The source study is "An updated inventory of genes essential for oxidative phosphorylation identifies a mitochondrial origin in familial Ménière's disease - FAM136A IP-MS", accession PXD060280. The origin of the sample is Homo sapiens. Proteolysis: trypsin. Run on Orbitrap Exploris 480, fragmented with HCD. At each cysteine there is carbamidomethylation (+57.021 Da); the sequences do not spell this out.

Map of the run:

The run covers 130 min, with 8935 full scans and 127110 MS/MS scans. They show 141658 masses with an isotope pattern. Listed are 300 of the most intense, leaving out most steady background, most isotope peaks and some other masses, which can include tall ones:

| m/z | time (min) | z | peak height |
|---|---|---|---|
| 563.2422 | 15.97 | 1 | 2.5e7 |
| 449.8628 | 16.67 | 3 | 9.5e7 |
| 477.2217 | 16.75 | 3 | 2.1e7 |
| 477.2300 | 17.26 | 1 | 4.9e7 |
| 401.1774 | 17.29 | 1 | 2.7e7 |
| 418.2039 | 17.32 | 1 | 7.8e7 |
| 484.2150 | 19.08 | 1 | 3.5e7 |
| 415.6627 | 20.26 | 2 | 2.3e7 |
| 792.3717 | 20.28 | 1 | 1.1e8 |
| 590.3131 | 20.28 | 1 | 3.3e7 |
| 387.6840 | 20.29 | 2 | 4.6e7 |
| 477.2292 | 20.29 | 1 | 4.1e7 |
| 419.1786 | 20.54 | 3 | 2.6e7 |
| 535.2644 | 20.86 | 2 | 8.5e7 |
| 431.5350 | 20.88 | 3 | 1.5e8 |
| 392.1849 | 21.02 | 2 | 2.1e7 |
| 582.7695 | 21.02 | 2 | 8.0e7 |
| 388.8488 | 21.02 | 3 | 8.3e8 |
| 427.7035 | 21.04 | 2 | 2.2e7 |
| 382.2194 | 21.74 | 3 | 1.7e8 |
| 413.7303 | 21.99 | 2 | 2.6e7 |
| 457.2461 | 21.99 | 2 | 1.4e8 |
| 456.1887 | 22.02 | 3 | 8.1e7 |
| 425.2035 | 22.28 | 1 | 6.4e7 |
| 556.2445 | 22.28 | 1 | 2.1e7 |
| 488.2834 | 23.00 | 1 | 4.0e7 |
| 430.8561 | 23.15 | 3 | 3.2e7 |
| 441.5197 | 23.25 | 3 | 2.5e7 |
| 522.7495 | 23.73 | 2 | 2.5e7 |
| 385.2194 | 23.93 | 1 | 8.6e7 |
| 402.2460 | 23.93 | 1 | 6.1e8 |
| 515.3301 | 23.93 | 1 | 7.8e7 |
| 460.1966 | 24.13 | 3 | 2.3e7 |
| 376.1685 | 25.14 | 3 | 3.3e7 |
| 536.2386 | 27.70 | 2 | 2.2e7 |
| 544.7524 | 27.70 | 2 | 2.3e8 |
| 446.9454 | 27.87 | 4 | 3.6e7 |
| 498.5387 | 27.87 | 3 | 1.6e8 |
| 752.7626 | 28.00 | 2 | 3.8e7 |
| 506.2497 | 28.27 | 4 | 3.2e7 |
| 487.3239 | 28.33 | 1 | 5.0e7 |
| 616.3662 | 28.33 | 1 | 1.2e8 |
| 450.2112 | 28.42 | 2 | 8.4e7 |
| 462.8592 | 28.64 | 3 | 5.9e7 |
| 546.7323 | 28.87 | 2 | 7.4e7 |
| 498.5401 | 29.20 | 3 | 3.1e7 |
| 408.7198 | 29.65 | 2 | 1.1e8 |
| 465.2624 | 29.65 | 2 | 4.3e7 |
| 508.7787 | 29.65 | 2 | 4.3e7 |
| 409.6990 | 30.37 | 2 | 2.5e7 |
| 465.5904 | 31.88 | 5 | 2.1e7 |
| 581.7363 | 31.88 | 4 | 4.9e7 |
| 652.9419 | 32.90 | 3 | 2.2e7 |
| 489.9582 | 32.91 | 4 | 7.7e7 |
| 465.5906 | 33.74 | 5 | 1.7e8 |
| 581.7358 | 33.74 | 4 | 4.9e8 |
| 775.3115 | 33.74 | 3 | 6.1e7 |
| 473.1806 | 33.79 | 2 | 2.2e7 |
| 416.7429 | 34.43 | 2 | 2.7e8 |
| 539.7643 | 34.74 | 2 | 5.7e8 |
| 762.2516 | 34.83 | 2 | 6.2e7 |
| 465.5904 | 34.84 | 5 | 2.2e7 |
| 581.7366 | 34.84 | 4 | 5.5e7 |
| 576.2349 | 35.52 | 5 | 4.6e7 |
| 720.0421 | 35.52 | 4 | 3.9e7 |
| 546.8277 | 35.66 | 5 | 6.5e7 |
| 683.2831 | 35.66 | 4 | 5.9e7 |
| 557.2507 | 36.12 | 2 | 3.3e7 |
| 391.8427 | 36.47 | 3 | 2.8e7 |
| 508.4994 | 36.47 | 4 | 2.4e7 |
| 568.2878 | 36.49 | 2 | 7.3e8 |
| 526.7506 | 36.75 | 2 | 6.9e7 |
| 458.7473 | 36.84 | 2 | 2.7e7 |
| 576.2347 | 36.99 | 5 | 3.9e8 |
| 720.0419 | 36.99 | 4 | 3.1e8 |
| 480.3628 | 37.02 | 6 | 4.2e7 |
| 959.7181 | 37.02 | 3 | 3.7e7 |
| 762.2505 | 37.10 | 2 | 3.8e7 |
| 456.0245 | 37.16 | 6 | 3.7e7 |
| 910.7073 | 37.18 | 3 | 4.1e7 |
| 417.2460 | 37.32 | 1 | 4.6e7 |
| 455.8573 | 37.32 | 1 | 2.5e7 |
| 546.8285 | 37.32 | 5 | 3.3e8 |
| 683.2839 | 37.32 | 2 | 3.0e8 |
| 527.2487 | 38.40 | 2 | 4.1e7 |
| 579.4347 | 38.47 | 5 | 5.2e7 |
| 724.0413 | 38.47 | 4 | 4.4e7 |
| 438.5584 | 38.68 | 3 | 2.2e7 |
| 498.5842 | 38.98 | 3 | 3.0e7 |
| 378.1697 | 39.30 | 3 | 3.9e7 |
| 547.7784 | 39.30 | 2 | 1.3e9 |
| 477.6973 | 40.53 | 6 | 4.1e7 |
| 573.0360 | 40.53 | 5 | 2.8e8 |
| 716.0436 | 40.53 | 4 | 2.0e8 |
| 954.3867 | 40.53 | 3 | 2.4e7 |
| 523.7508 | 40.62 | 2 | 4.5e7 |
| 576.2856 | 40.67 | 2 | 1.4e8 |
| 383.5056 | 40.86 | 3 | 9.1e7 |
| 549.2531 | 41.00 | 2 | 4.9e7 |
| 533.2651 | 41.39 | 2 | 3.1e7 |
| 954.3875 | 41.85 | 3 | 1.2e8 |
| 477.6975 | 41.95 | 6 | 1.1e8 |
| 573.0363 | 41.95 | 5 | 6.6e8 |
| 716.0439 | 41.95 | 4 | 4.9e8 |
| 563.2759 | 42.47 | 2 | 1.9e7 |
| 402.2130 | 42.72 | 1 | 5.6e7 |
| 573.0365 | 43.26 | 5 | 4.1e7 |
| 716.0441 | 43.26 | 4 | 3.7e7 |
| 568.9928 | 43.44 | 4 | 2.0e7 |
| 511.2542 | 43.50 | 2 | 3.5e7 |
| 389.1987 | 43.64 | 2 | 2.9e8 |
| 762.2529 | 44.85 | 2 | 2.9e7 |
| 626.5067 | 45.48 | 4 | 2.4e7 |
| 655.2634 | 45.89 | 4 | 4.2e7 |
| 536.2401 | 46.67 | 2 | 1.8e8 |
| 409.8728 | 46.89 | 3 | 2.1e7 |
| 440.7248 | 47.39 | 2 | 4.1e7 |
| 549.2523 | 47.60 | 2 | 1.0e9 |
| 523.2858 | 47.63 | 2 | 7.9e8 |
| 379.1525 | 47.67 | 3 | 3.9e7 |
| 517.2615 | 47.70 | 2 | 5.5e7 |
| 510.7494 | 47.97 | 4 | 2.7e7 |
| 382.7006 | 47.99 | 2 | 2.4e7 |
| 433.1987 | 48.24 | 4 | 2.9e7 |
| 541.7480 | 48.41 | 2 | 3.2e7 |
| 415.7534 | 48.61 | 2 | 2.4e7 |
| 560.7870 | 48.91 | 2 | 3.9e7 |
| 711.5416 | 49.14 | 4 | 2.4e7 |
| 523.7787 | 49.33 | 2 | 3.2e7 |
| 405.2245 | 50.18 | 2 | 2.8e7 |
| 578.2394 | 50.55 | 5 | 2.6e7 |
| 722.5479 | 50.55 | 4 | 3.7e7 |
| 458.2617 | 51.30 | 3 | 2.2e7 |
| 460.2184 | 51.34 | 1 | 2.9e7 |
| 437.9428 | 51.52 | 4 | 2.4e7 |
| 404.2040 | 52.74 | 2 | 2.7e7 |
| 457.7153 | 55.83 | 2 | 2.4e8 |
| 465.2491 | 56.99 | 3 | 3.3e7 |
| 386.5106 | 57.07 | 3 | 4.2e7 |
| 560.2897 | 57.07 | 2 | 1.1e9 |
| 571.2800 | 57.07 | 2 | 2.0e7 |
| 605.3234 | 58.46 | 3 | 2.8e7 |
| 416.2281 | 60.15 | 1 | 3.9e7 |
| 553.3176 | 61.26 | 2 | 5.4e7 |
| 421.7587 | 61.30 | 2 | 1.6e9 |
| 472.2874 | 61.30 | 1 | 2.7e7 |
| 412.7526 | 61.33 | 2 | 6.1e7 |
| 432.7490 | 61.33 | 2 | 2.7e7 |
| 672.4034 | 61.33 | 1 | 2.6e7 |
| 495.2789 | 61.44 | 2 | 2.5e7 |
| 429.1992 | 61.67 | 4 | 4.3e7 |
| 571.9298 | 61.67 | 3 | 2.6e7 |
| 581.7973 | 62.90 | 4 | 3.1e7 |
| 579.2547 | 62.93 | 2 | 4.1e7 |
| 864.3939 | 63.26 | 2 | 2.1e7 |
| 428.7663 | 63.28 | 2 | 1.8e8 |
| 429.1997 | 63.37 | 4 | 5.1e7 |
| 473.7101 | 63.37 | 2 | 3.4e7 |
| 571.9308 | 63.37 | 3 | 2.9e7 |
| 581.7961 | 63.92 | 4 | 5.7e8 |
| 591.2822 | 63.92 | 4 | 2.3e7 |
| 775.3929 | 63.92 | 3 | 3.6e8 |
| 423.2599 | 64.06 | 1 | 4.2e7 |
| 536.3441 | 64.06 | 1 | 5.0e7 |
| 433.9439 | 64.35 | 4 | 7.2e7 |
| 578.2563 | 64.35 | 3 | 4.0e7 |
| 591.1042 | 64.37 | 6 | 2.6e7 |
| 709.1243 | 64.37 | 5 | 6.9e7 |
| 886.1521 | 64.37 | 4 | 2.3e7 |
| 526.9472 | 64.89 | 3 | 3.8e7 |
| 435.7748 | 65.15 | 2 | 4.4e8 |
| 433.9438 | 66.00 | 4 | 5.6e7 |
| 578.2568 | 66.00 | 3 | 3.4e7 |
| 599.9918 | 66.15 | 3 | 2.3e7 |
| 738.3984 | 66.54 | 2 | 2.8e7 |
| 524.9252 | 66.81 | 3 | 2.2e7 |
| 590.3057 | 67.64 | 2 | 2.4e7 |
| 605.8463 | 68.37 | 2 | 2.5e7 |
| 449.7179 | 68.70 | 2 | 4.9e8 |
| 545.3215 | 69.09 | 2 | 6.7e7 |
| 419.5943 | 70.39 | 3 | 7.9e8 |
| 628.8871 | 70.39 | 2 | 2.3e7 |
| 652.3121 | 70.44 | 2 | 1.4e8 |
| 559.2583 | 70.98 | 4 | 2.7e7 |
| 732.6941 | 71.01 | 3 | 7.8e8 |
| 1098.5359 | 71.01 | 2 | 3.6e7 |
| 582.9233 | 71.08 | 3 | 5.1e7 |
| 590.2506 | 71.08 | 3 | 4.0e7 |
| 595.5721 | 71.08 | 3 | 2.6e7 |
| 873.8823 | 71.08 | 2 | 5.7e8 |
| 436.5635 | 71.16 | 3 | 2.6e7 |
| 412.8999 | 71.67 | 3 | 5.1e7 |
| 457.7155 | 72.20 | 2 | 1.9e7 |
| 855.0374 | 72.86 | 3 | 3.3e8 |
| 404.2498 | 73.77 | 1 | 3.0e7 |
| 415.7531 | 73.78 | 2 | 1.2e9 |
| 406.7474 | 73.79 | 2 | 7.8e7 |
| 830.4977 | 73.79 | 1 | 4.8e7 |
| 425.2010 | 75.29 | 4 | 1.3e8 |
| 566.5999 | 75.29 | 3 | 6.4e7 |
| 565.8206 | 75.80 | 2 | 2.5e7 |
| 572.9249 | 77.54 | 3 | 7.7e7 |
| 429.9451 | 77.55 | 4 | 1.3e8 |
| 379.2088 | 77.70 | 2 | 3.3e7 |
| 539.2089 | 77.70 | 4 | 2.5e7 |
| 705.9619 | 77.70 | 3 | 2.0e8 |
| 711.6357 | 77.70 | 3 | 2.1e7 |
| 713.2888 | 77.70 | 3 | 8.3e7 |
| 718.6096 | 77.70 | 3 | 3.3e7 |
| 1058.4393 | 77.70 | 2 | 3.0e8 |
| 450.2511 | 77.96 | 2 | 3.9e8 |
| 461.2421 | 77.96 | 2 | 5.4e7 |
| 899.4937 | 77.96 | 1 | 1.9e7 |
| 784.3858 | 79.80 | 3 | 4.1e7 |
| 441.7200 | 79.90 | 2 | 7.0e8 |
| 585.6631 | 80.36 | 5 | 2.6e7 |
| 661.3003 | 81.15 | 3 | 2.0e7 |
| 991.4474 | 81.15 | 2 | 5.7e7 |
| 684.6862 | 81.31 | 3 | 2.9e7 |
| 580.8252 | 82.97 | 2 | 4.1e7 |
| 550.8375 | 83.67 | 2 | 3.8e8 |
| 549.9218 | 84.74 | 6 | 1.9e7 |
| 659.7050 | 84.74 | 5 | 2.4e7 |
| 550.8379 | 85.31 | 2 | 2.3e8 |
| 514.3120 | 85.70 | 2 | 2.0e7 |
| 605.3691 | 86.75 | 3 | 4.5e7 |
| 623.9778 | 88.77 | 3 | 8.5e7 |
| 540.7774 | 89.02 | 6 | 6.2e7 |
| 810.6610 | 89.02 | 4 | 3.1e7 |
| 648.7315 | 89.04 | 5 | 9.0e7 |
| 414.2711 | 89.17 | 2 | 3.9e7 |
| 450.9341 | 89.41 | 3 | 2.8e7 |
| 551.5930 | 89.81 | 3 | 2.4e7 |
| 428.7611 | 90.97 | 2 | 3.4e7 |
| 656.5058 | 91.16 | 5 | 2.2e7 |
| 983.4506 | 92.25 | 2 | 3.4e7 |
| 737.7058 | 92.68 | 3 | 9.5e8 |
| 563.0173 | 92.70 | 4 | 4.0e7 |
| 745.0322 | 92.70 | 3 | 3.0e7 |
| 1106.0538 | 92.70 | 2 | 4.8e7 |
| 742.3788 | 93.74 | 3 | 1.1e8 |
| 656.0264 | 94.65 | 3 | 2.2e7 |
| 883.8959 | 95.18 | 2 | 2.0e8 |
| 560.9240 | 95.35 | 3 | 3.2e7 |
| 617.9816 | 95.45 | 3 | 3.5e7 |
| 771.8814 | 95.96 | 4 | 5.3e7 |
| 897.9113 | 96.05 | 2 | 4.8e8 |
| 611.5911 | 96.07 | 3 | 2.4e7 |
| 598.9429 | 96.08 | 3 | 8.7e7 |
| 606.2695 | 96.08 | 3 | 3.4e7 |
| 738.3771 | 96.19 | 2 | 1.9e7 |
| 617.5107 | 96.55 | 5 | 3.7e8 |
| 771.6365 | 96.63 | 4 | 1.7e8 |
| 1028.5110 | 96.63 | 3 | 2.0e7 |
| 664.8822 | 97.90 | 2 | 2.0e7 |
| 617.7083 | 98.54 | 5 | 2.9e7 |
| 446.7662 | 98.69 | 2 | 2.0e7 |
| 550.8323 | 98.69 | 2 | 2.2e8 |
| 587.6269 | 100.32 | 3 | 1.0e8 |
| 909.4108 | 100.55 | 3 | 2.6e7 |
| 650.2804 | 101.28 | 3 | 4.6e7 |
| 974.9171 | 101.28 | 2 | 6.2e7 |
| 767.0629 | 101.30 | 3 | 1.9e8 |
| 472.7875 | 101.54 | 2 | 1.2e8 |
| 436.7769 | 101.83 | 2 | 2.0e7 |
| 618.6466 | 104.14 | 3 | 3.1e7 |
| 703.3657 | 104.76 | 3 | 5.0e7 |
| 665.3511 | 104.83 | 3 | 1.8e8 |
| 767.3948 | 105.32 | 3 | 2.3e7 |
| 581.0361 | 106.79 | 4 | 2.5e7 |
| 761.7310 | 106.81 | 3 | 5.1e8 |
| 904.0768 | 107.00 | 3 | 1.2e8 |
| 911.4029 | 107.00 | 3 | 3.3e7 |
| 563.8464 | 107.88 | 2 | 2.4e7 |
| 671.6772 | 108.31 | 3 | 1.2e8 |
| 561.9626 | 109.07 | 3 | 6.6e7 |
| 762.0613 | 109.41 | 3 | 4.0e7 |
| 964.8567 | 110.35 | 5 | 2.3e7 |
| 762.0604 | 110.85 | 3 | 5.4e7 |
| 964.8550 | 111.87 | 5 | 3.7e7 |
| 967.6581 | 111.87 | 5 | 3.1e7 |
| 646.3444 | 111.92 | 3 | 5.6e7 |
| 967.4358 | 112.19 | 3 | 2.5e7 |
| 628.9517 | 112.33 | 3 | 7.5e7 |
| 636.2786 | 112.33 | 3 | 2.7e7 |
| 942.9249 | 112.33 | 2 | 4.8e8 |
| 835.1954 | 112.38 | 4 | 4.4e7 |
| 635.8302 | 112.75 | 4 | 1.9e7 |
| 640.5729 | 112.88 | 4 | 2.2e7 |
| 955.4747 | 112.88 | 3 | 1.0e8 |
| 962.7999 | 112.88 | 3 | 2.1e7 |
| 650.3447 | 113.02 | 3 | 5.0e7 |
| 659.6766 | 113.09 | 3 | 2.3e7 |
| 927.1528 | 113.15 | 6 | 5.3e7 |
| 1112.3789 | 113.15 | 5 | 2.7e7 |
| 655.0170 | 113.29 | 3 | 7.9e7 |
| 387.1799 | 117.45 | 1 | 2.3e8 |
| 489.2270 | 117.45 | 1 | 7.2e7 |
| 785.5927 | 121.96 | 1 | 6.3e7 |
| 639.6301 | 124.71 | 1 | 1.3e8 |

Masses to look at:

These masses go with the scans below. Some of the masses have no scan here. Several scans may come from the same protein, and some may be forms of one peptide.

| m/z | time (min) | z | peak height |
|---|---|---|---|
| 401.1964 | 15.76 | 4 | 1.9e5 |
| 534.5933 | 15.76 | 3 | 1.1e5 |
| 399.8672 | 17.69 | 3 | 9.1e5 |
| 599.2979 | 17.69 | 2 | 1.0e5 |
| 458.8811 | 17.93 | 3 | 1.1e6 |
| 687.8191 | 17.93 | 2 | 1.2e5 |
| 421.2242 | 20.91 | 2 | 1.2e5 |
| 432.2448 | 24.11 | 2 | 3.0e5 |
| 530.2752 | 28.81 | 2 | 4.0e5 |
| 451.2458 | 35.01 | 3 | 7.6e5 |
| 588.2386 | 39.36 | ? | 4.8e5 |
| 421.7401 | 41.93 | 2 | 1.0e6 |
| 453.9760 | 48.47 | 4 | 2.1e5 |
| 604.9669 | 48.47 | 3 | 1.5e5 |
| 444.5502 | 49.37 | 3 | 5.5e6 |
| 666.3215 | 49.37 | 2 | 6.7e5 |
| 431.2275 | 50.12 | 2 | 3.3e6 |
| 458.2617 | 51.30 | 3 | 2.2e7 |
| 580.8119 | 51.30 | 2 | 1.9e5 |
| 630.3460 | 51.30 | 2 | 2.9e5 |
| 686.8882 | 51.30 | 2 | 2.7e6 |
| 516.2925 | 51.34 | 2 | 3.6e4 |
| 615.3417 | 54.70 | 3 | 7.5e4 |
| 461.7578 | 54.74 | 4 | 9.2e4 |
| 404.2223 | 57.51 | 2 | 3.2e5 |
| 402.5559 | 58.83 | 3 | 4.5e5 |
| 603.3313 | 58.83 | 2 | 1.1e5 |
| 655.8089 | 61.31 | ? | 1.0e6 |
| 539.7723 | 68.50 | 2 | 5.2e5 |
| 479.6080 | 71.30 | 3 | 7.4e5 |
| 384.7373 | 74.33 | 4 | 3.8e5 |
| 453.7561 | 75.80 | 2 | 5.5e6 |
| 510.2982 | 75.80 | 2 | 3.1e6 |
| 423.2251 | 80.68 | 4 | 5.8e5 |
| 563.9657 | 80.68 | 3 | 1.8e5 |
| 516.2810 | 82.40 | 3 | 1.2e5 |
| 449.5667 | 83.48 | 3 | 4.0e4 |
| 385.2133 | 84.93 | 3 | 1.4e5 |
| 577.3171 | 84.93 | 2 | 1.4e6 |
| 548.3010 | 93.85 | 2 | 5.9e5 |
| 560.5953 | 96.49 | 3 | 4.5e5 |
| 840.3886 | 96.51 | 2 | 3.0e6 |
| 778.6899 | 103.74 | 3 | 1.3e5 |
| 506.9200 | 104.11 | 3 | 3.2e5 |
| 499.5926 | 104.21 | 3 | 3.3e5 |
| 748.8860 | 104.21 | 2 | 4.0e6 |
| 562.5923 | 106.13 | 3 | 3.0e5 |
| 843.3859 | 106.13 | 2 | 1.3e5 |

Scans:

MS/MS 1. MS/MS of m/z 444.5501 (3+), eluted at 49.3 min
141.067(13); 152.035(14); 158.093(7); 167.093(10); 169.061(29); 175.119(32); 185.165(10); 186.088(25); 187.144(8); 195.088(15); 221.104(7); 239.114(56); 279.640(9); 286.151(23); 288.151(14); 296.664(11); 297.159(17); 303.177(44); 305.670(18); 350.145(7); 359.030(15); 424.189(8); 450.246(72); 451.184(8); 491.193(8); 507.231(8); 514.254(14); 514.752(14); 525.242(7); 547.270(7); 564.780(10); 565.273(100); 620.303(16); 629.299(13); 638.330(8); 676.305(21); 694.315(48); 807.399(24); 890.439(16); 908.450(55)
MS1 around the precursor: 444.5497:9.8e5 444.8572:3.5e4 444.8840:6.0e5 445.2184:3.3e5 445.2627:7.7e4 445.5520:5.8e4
Matched peaks:
ion	m/z
y4+	565.273
y3+	450.246
int(TH)	239.114
y7+	908.450
y5+	694.315
y2+	303.177
y1+	175.119
b2-NH3+	169.061
b2+	186.088
y6+	807.399
y2-NH3+	286.151
y5-H2O+	676.305
y7-H2O+	890.439
y8-H2O++ isotope	514.752
y8-H2O++	514.254
y10-NH3++	629.299
y9-H2O++	564.780
b6+	638.330
b5-H2O+	507.231
b4+	424.189
int(TH-H2O)	221.104
b5+	525.242
a2+	158.093
Proposed sequence: GQTHTLEDFQR, 99%

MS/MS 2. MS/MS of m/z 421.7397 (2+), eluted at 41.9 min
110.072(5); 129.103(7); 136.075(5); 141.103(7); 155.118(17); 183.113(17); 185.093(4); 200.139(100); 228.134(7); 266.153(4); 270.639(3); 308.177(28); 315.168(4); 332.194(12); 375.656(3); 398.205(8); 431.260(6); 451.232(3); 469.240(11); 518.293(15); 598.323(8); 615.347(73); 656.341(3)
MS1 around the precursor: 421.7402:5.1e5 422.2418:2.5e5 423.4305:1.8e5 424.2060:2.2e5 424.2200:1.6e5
Matched peaks:
ion	m/z
a2+	200.139
y6+	615.347
y6++	308.177
y5+	518.293
y3+	332.194
int(PSVNA)	469.240
y6-NH3+	598.323
int(PSVN)	398.205
y1-H2O+	129.103
b2+	228.134
y4+	431.260
y3-NH3+	315.168
int(PS)	185.093
Proposed sequence: NIPSVNAK, 99%

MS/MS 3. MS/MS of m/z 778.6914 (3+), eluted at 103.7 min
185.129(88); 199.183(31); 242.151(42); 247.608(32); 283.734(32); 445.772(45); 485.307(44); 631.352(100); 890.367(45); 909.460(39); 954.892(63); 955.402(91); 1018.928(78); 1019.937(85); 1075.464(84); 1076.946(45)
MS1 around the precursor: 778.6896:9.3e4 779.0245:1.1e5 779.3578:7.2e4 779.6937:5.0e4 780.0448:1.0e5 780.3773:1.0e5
Matched peaks:
ion	m/z
y6+	631.352
y17++ isotope	955.402
b2+	185.129
y19++	1075.464
y18++	1018.928
y17++	954.892
y16++	890.367
int(LQ)	242.151
y8+	909.460
Proposed sequence: AILQENGCLSDSDMFSQAGLR + a sodium ion in place of a proton (+21.982 Da) (site open), 40% / other, 60%

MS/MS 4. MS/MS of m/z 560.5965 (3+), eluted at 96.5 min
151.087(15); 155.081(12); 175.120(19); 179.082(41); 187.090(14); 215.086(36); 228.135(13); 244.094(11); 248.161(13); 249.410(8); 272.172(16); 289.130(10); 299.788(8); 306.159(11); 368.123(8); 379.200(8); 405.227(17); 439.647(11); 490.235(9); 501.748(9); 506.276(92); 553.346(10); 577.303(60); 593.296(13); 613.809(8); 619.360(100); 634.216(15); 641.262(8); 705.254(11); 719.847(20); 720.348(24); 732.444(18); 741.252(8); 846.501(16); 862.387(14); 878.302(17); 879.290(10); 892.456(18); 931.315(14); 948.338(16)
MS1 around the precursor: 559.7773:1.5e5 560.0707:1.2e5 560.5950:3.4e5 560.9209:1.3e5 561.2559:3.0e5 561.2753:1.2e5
Matched peaks:
ion	m/z
y5+	619.360
y4+	506.276
y1+	175.120
y6+	732.444
y3+	405.227
b9+	948.338
b6+	634.216
b9-NH3+	931.315
int(NI)	228.135
y2+	306.159
b3+	244.094
b7+	705.254
y2-NH3+	289.130
Proposed sequence: AGDM(+15.99)ENAENILTVMR, 99%

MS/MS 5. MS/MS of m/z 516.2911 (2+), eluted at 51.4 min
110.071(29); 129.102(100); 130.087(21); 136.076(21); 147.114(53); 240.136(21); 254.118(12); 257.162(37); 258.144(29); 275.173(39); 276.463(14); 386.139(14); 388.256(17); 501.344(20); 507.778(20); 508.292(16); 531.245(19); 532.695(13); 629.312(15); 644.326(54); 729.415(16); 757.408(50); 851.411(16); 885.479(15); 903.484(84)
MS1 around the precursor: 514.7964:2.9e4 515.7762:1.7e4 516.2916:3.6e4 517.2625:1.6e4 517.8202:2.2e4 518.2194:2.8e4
Matched peaks:
ion	m/z
y1-H2O+	129.102
y8+	903.484
b6+	644.326
y1+	147.114
b7+	757.408
y2+	275.173
y2-H2O+	257.162
y2-NH3+	258.144
y1-NH3+	130.087
prec-NH3++	507.778
y4+	501.344
b5+	531.245
y3+	388.256
a7+	729.415
b8+	885.479
Proposed sequence: KGETDLIQK, 99%

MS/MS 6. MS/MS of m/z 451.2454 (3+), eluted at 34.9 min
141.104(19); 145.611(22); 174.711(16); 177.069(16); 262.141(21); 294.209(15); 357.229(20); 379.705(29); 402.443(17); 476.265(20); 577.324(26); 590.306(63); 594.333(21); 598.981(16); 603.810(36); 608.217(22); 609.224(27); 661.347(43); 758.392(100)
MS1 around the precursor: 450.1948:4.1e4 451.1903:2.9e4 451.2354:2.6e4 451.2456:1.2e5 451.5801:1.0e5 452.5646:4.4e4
Matched peaks:
ion	m/z
y7+	758.392
y5+	590.306
y6+	661.347
y11-NH3++	603.810
y7++	379.705
b5+	594.333
y4+	476.265
Proposed sequence: KQLSHPANFGPR, 90%

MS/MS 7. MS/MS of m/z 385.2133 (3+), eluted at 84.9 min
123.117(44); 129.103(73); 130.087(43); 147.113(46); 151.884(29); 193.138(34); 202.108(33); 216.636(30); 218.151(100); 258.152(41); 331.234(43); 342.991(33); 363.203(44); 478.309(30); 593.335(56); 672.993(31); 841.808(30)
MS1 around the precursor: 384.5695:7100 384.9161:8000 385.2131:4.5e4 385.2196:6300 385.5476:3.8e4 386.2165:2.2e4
Matched peaks:
ion	m/z
y2+	218.151
y1-H2O+	129.103
y5+	593.335
y1+	147.113
b3+	363.203
y3+	331.234
y1-NH3+	130.087
y4+	478.309
Proposed sequence: KFSPTDFLAK, 99%

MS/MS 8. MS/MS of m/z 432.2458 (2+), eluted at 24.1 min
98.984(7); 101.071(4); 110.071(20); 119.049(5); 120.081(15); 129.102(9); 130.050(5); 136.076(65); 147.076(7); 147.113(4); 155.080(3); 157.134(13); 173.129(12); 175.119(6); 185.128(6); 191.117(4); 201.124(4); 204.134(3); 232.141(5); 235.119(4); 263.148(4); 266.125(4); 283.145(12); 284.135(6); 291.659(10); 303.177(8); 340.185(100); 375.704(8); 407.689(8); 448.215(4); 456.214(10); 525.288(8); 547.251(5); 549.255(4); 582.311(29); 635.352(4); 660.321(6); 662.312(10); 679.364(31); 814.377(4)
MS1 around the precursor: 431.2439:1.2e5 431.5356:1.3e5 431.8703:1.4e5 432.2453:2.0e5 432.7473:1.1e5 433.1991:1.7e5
Matched peaks:
ion	m/z
y7++	340.185
y7+	679.364
y6+	582.311
imm(H)	110.071
a2+	157.134
y6-NH3++	283.145
y6++	291.659
y5+	525.288
y8++	375.704
b2+	185.128
y1+	175.119
y2+	232.141
y5++	263.148
int(PG)	155.080
Proposed sequence: LAPGGHVGR, 90%

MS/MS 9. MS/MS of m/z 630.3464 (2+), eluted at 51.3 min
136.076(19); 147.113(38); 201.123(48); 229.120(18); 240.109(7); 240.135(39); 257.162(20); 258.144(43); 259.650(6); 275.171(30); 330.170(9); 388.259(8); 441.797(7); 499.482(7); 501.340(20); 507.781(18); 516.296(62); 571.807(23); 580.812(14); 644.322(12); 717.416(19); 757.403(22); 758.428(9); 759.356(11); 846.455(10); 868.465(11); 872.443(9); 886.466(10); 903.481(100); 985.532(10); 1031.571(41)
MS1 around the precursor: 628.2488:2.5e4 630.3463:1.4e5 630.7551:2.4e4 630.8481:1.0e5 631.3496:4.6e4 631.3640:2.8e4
Relative to scan 5, the neutral mass is about 228.11 Da heavier. The peaks in common include that scan's y1+, y2+, y3+, y4+ and y8+. Moved by the same mass: that scan's b5+ to 759.356 (b7+ here), b6+ to 872.443 (b8+ here), b7+ to 985.532 (b9+ here).
Matched peaks:
ion	m/z
y8+	903.481
y9++	516.296
a2+	201.123
y2-NH3+	258.144
y9+	1031.571
y1+	147.113
y2+	275.171
y10-H2O++	571.807
y4+	501.340
y2-H2O+	257.162
y6+	717.416
b2+	229.120
y9-NH3++	507.781
y10++	580.812
b6+	644.322
b7+	759.356
y7+	846.455
y8-NH3+	886.466
b9+	985.532
int(TDL)	330.170
b8+	872.443
y3+	388.259
Proposed sequence: VEKGETDLIQK, 99%

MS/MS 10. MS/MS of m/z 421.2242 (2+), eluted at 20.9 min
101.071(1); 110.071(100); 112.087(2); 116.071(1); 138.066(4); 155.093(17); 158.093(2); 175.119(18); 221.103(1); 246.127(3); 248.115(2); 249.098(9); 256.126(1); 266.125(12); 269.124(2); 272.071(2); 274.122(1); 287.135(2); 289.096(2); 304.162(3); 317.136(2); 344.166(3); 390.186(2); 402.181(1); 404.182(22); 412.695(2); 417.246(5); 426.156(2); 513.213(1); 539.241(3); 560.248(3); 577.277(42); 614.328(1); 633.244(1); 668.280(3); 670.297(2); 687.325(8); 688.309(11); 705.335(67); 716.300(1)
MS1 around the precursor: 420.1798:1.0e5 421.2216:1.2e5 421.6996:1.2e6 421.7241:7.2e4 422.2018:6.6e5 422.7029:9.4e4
Matched peaks: no assignments
Proposed sequence: unknown

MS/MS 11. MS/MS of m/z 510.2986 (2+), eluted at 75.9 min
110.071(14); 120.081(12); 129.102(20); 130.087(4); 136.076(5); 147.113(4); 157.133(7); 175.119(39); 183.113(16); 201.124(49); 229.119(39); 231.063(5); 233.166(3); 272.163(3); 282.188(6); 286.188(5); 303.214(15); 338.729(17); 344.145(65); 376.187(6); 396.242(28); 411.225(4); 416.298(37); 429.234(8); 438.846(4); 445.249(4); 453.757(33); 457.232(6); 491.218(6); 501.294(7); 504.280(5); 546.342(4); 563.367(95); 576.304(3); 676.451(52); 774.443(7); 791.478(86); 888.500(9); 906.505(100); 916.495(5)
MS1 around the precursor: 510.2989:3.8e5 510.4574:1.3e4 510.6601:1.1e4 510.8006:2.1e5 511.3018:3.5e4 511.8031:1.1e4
Matched peaks:
ion	m/z
y7+	906.505
y4+	563.367
y6+	791.478
b3+	344.145
y5+	676.451
a2+	201.124
y1+	175.119
b2+	229.119
y3+	416.298
y7++	453.757
y6++	396.242
y5++	338.729
y2+	303.214
imm(F)	120.081
y7-H2O+	888.500
a4+	429.234
prec-H2O++	501.294
y4++	282.188
int(DDLF)	491.218
b4+	457.232
int(DLF)	376.187
int(DD)	231.063
y2-NH3+	286.188
y4-NH3+	546.342
Proposed sequence: LDDLFLKR, 99%

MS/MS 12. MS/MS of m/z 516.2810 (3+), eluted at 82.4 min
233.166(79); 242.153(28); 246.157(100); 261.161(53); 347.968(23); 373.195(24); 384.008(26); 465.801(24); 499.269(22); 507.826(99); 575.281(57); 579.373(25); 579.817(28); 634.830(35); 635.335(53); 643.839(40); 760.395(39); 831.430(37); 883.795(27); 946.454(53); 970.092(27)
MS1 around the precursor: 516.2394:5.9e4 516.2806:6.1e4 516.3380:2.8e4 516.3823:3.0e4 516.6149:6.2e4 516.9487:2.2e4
Matched peaks:
ion	m/z
y2+	246.157
a2+	233.166
y5+	575.281
y12-NH3++	635.335
b2+	261.161
y9+	946.454
y12++	643.839
y7+	760.395
y8+	831.430
y12-H2O++	634.830
y11++	579.817
Proposed sequence: FLQLVDAGKVDDAR, 99%

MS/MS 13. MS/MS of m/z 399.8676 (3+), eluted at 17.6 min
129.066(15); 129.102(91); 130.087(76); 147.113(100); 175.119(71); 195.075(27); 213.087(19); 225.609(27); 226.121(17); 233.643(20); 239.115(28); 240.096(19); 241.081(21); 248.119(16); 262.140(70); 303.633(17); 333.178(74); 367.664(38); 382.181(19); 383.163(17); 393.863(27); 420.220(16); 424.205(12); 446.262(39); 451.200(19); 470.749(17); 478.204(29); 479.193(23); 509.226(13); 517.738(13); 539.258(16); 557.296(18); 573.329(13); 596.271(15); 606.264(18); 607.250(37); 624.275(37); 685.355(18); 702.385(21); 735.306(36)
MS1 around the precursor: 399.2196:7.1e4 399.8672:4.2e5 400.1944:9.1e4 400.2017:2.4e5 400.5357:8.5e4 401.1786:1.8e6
Matched peaks:
ion	m/z
y1+	147.113
y1-H2O+	129.102
y1-NH3+	130.087
y3+	333.178
y2+	262.140
y4+	446.262
b6-H2O++	367.664
b5+	624.275
b5-NH3+	607.250
b6-NH3+	735.306
b4-H2O+	478.204
int(TH)	239.115
prec-H2O+++	393.863
b4-NH3+	479.193
b2-NH3+	241.081
y6+	702.385
b2-H2O+	240.096
y6-NH3+	685.355
y5-NH3+	557.296
b5-H2O+	606.264
y8++	470.749
b5-H2O++	303.633
y7++	420.220
b9-NH3++	517.738
b7-H2O++	424.205
Proposed sequence: QETHQQLADK, 99%

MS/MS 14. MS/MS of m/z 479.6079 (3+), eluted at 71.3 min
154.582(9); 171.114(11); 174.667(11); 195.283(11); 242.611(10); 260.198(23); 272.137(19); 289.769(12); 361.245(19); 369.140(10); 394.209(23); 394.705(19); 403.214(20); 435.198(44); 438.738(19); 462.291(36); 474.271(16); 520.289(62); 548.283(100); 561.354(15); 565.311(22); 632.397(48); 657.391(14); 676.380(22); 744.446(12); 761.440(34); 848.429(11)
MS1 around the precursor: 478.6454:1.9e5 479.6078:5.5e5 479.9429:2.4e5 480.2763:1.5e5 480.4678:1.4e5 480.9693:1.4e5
Matched peaks:
ion	m/z
b4+	548.283
a4+	520.289
y6+	632.397
b3+	435.198
y4+	462.291
y7+	761.440
b6-H2O++	394.209
y2+	260.198
b5+	676.380
b6++	403.214
y3+	361.245
b2+	272.137
b7++	438.738
b6-NH3++	394.705
y5+	561.354
int(AV)	171.114
Proposed sequence: RDYLKEAVTTLK, 99%

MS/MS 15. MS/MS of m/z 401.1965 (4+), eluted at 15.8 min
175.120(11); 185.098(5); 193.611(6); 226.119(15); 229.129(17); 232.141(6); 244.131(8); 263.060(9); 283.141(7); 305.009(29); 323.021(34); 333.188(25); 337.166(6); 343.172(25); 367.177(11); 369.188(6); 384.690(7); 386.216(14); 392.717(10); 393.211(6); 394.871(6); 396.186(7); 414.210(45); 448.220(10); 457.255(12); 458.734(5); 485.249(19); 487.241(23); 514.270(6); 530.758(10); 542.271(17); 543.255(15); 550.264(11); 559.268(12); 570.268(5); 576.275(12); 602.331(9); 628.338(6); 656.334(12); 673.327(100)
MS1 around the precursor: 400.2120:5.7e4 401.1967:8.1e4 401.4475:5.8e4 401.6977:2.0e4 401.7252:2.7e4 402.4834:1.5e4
Matched peaks:
ion	m/z
y7+	673.327
b4+	414.210
b3+	343.172
y3+	333.188
y10++	487.241
b5+	485.249
b6+	542.271
int(PGA)	226.119
a4+	386.216
y6+	576.275
a5+	457.255
y12++	559.268
y12-H2O++	550.264
y1+	175.120
y11++	530.758
y4+	448.220
int(DK)	244.131
y2+	232.141
y7++	337.166
y9++	458.734
Proposed sequence: ARDAAGSGDKPGADTGR, 99%

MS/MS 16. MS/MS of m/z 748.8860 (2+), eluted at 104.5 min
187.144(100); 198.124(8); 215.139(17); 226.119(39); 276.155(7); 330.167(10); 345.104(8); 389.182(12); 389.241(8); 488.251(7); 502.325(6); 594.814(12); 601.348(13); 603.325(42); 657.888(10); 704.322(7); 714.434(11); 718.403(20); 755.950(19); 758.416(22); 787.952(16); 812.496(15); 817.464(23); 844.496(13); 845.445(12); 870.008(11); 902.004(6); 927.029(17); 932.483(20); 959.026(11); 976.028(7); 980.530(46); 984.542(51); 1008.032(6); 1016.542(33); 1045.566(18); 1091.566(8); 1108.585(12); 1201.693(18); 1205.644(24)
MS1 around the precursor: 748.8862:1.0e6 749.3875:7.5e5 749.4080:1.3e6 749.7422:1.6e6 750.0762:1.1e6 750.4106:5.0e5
Matched peaks:
ion	m/z
y8+	980.530
y10++	603.325
y10+	1205.644
y7+	817.464
y6+	718.403
y9+	1108.585
b4+	389.182
y10-NH3++	594.814
int(SEI)	330.167
y3+	389.241
y9-NH3+	1091.566
int(PQYV)	488.251
y2+	276.155
int(PQYVSE)	704.322
y4+	502.325
Proposed sequence: AGYPQYVSEILEK, 99%

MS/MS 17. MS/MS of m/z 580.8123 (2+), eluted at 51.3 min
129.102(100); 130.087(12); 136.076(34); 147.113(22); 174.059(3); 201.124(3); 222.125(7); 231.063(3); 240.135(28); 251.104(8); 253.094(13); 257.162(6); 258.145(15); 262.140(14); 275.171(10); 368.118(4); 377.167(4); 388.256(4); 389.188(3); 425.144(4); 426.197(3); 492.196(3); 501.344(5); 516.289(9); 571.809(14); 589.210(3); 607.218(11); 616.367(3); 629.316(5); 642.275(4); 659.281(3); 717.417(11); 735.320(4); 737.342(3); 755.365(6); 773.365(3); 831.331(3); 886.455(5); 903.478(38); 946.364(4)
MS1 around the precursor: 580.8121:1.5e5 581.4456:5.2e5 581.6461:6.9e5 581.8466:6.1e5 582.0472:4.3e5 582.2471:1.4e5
Relative to scan 9, this peptide measures about 99.07 Da lighter. The two peak together, so the shorter may have broken off the longer in the ion source. Recurring here: scan 9's y1+, y2+, y3+, y4+, y6+, y8+ and y9++. Shifted by that mass: that scan's b8+ to 773.365 (b7+ here), b9+ to 886.455 (b8+ here).
Matched peaks:
ion	m/z
y1-H2O+	129.102
y8+	903.478
b2-H2O+	240.135
y1+	147.113
b2+	258.145
prec-H2O++	571.809
y1-NH3+	130.087
y6+	717.417
y2+	275.171
y9++	516.289
y2-H2O+	257.162
b7-H2O+	755.365
y4+	501.344
b8+	886.455
y3+	388.256
b6-H2O+	642.275
b4-H2O+	426.197
y5+	616.367
b7+	773.365
Proposed sequence: EKGETDLIQK, 99%

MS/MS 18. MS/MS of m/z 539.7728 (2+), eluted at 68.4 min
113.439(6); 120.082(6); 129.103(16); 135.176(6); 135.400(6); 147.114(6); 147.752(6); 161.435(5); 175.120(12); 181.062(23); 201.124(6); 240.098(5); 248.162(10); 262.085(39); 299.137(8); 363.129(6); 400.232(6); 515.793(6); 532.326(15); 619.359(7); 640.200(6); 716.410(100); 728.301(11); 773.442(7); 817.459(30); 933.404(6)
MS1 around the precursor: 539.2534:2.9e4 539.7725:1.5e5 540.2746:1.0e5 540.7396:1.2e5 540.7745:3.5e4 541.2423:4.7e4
Matched peaks:
ion	m/z
y6+	716.410
b2+	262.085
y7+	817.459
y4+	532.326
y1+	175.120
b3-CH4SO+	299.137
y5+	619.359
b3+	363.129
y7-H2O++	400.232
imm(F)	120.082
Proposed sequence: NM(+15.99)TPSPFLR, 99%

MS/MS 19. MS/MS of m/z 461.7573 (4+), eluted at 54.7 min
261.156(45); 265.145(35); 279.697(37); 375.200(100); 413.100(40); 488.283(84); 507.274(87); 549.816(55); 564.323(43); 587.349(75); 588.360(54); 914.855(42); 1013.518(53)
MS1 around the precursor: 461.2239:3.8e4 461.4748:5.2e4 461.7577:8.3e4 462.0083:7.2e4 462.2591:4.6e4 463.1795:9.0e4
Matched peaks:
ion	m/z
y3+	375.200
b8++	507.274
y4+	488.283
y5+	587.349
y2+	261.156
Proposed sequence: IKTQEREQIMVLNNK, 90%

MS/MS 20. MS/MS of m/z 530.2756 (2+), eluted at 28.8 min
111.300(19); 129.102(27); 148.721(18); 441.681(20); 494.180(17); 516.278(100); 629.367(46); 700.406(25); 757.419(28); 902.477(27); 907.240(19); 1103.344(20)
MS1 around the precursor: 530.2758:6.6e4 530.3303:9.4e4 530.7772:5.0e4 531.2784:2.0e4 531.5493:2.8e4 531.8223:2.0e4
Matched peaks:
ion	m/z
y5+	516.278
y6+	629.367
y8+	757.419
y1-H2O+	129.102
y7+	700.406
Proposed sequence: GTGSGALPSGQK, 90%

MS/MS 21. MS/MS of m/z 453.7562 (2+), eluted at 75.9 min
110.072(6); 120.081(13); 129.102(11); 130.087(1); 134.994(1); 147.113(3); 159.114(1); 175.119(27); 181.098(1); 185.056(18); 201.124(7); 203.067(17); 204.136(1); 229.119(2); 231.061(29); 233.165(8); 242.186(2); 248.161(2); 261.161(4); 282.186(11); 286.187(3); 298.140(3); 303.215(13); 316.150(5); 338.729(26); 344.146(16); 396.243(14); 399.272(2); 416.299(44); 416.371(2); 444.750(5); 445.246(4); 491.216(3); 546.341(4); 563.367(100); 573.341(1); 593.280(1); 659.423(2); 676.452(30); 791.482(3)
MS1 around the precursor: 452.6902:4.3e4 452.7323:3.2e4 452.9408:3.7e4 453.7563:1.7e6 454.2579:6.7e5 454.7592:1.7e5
Relative to scan 11, this peptide measures about 113.08 Da lighter. The two peak together, so the shorter may have broken off the longer in the ion source. Shared peaks include scan 11's y2+, y3+, y4+, y4++, y5+, y5++, y6+ and y6++. Moved by the same mass: that scan's b3+ to 231.061 (b2+ here), b4+ to 344.146 (b3+ here).
Matched peaks:
ion	m/z
y4+	563.367
y3+	416.299
y5+	676.452
b2+	231.061
y1+	175.119
y5++	338.729
a2+	203.067
b3+	344.146
y6++	396.243
imm(F)	120.081
y2+	303.215
y4++	282.186
int(LF-CO)	233.165
int(DL-CO)	201.124
a3+	316.150
prec-H2O++	444.750
int(LF)	261.161
prec-NH3++	445.246
y4-NH3+	546.341
y2-NH3+	286.187
y6+	791.482
b4+	491.216
int(DL)	229.119
int(LK)	242.186
y5-NH3+	659.423
y3-NH3+	399.272
Proposed sequence: DDLFLKR, 99%

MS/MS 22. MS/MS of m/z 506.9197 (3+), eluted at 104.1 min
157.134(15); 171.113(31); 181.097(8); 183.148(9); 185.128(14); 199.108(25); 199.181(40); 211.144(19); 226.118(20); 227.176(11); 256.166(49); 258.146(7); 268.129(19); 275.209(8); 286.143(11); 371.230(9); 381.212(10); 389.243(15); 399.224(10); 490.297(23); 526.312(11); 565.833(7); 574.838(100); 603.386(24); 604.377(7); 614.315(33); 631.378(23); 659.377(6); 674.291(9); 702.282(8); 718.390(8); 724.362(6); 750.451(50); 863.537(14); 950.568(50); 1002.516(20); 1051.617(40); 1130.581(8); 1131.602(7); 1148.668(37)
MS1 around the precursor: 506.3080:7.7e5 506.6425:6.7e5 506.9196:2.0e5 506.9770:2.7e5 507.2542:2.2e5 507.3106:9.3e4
Matched peaks: no assignments
Proposed sequence: none found

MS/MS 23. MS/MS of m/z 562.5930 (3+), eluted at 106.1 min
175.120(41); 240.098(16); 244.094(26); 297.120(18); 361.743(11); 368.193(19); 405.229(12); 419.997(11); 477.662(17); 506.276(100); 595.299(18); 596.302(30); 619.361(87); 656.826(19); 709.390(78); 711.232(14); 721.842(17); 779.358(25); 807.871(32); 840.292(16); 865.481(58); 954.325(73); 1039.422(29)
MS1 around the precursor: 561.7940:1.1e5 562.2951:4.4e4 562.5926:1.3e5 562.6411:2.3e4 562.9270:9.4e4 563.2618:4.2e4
Against scan 4, the neutral mass is about 5.99 Da heavier. Shared peaks include scan 4's b3+, y1+, y3+, y4+ and y5+. Shifted by that mass: scan 4's b7+ to 711.232, b9+ to 954.325.
Matched peaks:
ion	m/z
y4+	506.276
y5+	619.361
b9+	954.325
y1+	175.120
y14++	807.871
b3+	244.094
y13++	779.358
y12++	721.842
b8+	840.292
b7+	711.232
y3+	405.229
Proposed sequence: AGDMENAENILTVMR plus a sodium ion in place of a proton (+21.982 Da), site not determined, 90%

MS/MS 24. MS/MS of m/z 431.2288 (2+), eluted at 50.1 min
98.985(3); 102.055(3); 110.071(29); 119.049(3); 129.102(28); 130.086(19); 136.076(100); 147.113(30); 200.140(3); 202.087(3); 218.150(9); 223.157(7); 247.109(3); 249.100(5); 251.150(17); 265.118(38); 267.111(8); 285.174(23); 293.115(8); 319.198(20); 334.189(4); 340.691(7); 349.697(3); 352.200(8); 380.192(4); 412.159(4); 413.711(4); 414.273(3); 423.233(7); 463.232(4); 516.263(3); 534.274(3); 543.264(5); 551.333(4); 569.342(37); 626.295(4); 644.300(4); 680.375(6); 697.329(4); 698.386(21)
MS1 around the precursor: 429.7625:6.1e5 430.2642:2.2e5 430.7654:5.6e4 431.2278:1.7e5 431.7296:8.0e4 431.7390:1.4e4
Matched peaks:
ion	m/z
imm(Y)	136.076
a2+	265.118
y5+	569.342
y1+	147.113
imm(H)	110.071
y1-H2O+	129.102
y5++	285.174
y6+	698.386
y3+	319.198
y1-NH3+	130.086
int(HL)	251.150
y2+	218.150
int(HLT)	352.200
b2+	293.115
int(EH)	267.111
int(HL-CO)	223.157
y6-H2O++	340.691
int(HLTA)	423.233
y6-H2O+	680.375
b4+	543.264
int(EH-H2O)	249.100
b5-H2O+	626.295
b3-H2O+	412.159
b6-H2O+	697.329
y5-H2O+	551.333
int(HLT-H2O)	334.189
int(EHL)	380.192
b5+	644.300
y6++	349.697
y4-H2O+	414.273
y2-H2O+	200.140
imm(E)	102.055
Proposed sequence: YEHLTAK, 98%

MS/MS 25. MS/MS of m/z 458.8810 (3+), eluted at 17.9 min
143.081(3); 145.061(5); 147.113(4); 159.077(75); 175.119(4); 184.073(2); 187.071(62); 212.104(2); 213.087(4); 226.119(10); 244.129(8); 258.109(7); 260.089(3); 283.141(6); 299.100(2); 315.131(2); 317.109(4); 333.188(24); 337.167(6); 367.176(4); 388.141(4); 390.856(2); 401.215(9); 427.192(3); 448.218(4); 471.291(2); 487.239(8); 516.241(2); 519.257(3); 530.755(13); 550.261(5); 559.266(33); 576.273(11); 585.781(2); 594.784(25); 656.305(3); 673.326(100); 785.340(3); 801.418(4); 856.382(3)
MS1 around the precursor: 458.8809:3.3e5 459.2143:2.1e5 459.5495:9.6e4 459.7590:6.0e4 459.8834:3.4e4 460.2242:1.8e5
Against scan 15, this peptide measures about 227.14 Da lighter. Recurring here: that scan's y3+, y4+, y6+, y7+, y7++, y10++, y11++ and y12++. Moved by the same mass: scan 15's b4+ to 187.071 (b2+ here), b5+ to 258.109 (b3+ here), b6+ to 315.131 (b4+ here).
Matched peaks:
ion	m/z
y7+	673.326
a2+	159.077
b2+	187.071
y12++	559.266
y13++	594.784
y3+	333.188
y11++	530.755
y6+	576.273
int(PGA)	226.119
y8++	401.215
y10++	487.239
int(DK)	244.129
b3+	258.109
y7++	337.167
int(GS)	145.061
y12-H2O++	550.261
y8+	801.418
int(GSGD)	317.109
y1+	175.119
y4+	448.218
int(AA)	143.081
int(SGD)	260.089
y5+	519.257
b10+	856.382
y7-NH3+	656.305
y13-H2O++	585.781
b4+	315.131
Proposed sequence: DAAGSGDKPGADTGR, 99%

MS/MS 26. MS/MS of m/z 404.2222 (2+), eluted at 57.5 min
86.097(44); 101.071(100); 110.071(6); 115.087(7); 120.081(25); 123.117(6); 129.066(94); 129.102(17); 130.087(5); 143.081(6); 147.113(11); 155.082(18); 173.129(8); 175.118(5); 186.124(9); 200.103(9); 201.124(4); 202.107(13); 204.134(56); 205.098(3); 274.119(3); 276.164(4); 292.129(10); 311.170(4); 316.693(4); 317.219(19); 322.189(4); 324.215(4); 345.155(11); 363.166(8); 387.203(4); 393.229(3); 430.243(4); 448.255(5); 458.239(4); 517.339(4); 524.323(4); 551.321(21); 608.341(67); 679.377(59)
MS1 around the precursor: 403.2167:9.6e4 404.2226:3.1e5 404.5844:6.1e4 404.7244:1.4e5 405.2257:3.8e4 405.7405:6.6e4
Matched peaks:
ion	m/z
a2+	101.071
b2+	129.066
y6+	608.341
y7+	679.377
y2+	204.134
imm(L/I)	86.097
imm(F)	120.081
y5+	551.321
y3+	317.219
y1-H2O+	129.102
y1+	147.113
int(GFS)	292.129
b3+	200.103
y2-H2O+	186.124
int(AGFS)	363.166
int(SI-CO)	173.129
int(AA-CO)	115.087
int(AA)	143.081
y1-NH3+	130.087
y5++	276.164
int(SI)	201.124
int(GFS-H2O)	274.119
int(GF)	205.098
Proposed sequence: GAAGFSIGK, 99%

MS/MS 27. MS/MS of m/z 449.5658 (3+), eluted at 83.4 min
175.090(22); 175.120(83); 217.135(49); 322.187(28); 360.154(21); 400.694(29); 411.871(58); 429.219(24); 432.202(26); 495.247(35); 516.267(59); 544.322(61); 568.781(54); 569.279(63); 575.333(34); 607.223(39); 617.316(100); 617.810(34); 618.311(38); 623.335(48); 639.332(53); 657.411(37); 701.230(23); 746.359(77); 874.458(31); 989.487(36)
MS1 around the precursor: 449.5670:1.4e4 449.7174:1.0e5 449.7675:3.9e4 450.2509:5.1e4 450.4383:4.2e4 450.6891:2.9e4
Matched peaks:
ion	m/z
y5+	617.316
y1+	175.120
y6+	746.359
y9++ isotope	569.279
y4+	516.267
y10+++	411.871
y9++	568.781
y8+	989.487
y8++	495.247
y7+	874.458
y7-NH3++	429.219
Proposed sequence: LPFDKETGFHR, 99%

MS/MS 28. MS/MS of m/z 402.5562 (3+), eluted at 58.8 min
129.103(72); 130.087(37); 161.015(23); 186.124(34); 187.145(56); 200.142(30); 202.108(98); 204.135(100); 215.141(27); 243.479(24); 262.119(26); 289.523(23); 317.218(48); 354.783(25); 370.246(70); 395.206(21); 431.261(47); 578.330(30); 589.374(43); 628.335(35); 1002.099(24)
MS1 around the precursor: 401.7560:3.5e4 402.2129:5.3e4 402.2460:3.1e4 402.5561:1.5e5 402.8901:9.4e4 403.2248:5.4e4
Matched peaks:
ion	m/z
y2+	204.135
y1-H2O+	129.103
b3+	370.246
y3+	317.218
y4+	431.261
y1-NH3+	130.087
b5+	628.335
y2-H2O+	186.124
y5+	578.330
int(FN)	262.119
Proposed sequence: KQIEEFNIGK, 99%

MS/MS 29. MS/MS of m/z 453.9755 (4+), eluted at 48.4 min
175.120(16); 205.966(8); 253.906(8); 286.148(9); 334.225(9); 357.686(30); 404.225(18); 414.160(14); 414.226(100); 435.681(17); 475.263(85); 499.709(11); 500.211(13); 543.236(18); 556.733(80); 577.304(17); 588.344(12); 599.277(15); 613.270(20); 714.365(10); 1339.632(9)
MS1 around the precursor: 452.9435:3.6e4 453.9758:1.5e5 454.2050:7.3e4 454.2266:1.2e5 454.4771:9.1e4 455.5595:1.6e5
Matched peaks:
ion	m/z
y4+	475.263
b10++	556.733
b11++	613.270
y3+	404.225
b7++	435.681
y1+	175.120
b9++ isotope	500.211
y5+	588.344
b9++	499.709
y2-NH3+	286.148
Proposed sequence: M(+15.99)EGHYVHAGNIIATQR, 90%

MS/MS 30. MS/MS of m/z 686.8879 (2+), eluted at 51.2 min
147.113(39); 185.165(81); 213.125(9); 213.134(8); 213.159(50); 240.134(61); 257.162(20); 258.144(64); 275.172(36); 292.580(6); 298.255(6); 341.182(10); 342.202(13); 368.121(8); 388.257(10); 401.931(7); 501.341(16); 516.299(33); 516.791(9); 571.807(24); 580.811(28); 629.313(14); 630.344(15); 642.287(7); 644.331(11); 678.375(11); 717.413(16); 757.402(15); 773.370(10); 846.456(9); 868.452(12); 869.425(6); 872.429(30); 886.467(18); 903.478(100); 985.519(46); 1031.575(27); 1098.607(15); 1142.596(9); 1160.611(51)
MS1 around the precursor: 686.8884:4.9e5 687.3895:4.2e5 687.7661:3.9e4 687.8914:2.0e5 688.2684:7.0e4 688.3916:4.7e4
Compared with scan 9, the neutral mass is about 113.08 Da heavier. The two peak together, so the shorter may have broken off the longer in the ion source. Recurring here: scan 9's y2+, y3+, y4+, y6+, y7+, y8+, y9+ and y10++. Moved by the same mass: scan 9's b2+ to 342.202 (b3+ here), b6+ to 757.402 (b7+ here), b7+ to 872.429 (b8+ here), b8+ to 985.519 (b9+ here), b9+ to 1098.607 (b10+ here).
Matched peaks:
ion	m/z
y8+	903.478
a2+	185.165
y2-NH3+	258.144
y10+	1160.611
b2+	213.159
b9+	985.519
y1+	147.113
y2+	275.172
b8+	872.429
y10++	580.811
y9+	1031.575
y10-H2O++	571.807
y2-H2O+	257.162
y4+	501.341
y6+	717.413
y11++	630.344
b10+	1098.607
b7+	757.402
b3+	342.202
prec-NH3++	678.375
y3+	388.257
y10-H2O+	1142.596
y7+	846.456
Proposed sequence: LVEKGETDLIQK, 99%

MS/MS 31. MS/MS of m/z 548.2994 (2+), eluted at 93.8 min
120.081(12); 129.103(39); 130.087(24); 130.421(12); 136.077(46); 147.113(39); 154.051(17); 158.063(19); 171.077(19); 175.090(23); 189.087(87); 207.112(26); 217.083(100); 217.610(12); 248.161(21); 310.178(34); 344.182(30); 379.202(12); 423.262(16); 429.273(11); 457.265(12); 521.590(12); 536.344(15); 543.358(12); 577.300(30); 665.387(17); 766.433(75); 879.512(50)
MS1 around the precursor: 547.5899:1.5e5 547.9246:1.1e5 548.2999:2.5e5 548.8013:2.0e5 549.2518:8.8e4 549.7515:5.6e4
Matched peaks:
ion	m/z
b2+	217.083
a2+	189.087
y6+	766.433
y7+	879.512
imm(Y)	136.077
y1-H2O+	129.103
y1+	147.113
y2+	310.178
int(EIT)	344.182
y1-NH3+	130.087
y5+	665.387
y3+	423.262
y4+	536.344
int(ITEL)	457.265
Proposed sequence: SEITELLYK, 99%

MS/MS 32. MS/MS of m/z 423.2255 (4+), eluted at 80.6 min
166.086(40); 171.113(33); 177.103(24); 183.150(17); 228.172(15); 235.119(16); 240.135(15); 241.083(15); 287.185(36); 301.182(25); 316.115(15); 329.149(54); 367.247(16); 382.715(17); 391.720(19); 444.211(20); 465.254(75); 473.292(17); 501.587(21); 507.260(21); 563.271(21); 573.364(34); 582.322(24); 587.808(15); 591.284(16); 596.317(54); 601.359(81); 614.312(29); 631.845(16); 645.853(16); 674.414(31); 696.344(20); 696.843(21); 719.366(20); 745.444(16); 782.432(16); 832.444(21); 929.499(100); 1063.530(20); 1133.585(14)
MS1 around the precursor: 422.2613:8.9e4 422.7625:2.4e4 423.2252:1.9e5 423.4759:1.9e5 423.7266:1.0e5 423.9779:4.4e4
Matched peaks:
ion	m/z
y7+	929.499
int(PIRPH)	601.359
y7++	465.254
y2+	329.149
y1+	166.086
b2+	171.113
b6+	614.312
y6+	832.444
y12+++	507.260
y11++ isotope	696.843
y4+	563.271
y5+	719.366
int(KEEG)	444.211
y11++	696.344
int(PH)	235.119
int(PIR)	367.247
int(VK)	228.172
int(EEG)	316.115
y9+	1133.585
Proposed sequence: AVKEEGFPIRPHYF, 99%

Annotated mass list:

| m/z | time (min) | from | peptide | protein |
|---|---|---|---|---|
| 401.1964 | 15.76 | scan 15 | ARDAAGSGDKPGADTGR | MRPL53 |
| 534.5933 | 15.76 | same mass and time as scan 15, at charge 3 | ARDAAGSGDKPGADTGR | MRPL53 |
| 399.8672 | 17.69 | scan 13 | QETHQQLADK | MRPS5 |
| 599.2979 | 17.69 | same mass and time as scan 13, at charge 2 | QETHQQLADK | MRPS5 |
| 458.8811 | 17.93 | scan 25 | DAAGSGDKPGADTGR | MRPL53 |
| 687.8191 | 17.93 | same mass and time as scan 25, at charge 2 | DAAGSGDKPGADTGR | MRPL53 |
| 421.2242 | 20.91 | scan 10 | unassigned | - |
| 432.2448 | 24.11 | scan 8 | LAPGGHVGR | RPL4 |
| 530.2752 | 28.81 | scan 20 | GTGSGALPSGQK | NGRN |
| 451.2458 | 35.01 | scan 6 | KQLSHPANFGPR | MRPS25 |
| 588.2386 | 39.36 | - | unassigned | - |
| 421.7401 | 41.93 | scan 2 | NIPSVNAK | MRPL30 |
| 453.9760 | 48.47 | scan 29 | M(+15.99)EGHYVHAGNIIATQR | MRPL27 |
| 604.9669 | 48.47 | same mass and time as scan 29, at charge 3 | M(+15.99)EGHYVHAGNIIATQR | MRPL27 |
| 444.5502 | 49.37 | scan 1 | GQTHTLEDFQR | HSD17B10 |
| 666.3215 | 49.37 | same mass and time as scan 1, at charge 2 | GQTHTLEDFQR | HSD17B10 |
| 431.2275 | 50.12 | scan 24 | YEHLTAK | LRPPRC |
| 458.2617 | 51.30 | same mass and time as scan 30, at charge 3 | LVEKGETDLIQK | LRPPRC |
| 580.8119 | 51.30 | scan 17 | EKGETDLIQK | LRPPRC |
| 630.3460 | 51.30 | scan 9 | VEKGETDLIQK | LRPPRC |
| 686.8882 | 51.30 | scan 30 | LVEKGETDLIQK | LRPPRC |
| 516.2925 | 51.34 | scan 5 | KGETDLIQK | LRPPRC |
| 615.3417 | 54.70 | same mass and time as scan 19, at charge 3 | IKTQEREQIMVLNNK | KRT77 (or a close relative) |
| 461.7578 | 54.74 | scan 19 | IKTQEREQIMVLNNK | KRT77 (or a close relative) |
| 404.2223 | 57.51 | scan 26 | GAAGFSIGK | MRPS5 |
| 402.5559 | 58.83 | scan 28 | KQIEEFNIGK | MRPS9 |
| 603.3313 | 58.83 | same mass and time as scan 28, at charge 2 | KQIEEFNIGK | MRPS9 |
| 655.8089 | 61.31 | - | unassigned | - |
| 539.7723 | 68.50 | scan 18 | NM(+15.99)TPSPFLR | MRPS25 |
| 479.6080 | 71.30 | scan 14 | RDYLKEAVTTLK | LRPPRC |
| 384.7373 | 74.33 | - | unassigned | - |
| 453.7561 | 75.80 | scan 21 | DDLFLKR | LRPPRC |
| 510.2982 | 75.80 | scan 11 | LDDLFLKR | LRPPRC |
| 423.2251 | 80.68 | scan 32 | AVKEEGFPIRPHYF | LRPPRC |
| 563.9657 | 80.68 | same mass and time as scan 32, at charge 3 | AVKEEGFPIRPHYF | LRPPRC |
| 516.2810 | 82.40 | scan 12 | FLQLVDAGKVDDAR | LRPPRC |
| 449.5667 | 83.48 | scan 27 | LPFDKETGFHR | SLIRP |
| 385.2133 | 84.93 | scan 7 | KFSPTDFLAK | LRPPRC |
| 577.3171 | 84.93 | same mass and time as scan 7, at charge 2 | KFSPTDFLAK | LRPPRC |
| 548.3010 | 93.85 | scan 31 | SEITELLYK | LRPPRC |
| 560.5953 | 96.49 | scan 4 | AGDM(+15.99)ENAENILTVMR | LRPPRC |
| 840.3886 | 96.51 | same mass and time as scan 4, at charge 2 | AGDM(+15.99)ENAENILTVMR | LRPPRC |
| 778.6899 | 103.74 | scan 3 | AILQENGCLSDSDMFSQAGLR with a sodium ion in place of a proton (+21.982 Da) (unlocalised) (only a guess) | LRPPRC, if the peptide is right |
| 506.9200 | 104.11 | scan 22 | unassigned | - |
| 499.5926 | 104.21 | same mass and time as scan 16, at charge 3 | AGYPQYVSEILEK | LRPPRC |
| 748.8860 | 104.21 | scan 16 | AGYPQYVSEILEK | LRPPRC |
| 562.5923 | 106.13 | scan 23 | AGDMENAENILTVMR with a sodium ion in place of a proton (+21.982 Da) (unlocalised) | LRPPRC |
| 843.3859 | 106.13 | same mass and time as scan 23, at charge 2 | AGDMENAENILTVMR, carrying a sodium ion in place of a proton (+21.982 Da) at an undetermined site | LRPPRC |

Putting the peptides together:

- Scans 4, 5, 7, 9, 11, 12, 14, 16, 17, 21, 23, 24, 30, 31 and 32: 14 peptides of Leucine-rich PPR motif-containing protein, mitochondrial (LRPPRC, P42704). These scans cover residues 178-187, 245-259, 315-327, 429-442, 558-566, 865-876, 1117-1128, 1258-1271, 1341-1347 and 1351-1358 of its 1394 residues. Scan 3 may belong here too.
- Scans 6 and 18: 2 peptides of Small ribosomal subunit protein mS25 (MRPS25, P82663). These scans cover residues 69-77 and 121-132 of its 173 residues.
- Scans 13 and 26: 2 peptides of Small ribosomal subunit protein uS5m (MRPS5, P82675). These scans cover residues 252-260 and 356-365 of its 430 residues.
- Scans 15 and 25: 2 peptides of Large ribosomal subunit protein mL53 (MRPL53, Q96EL3). These scans cover residues 96-112 of its 112 residues.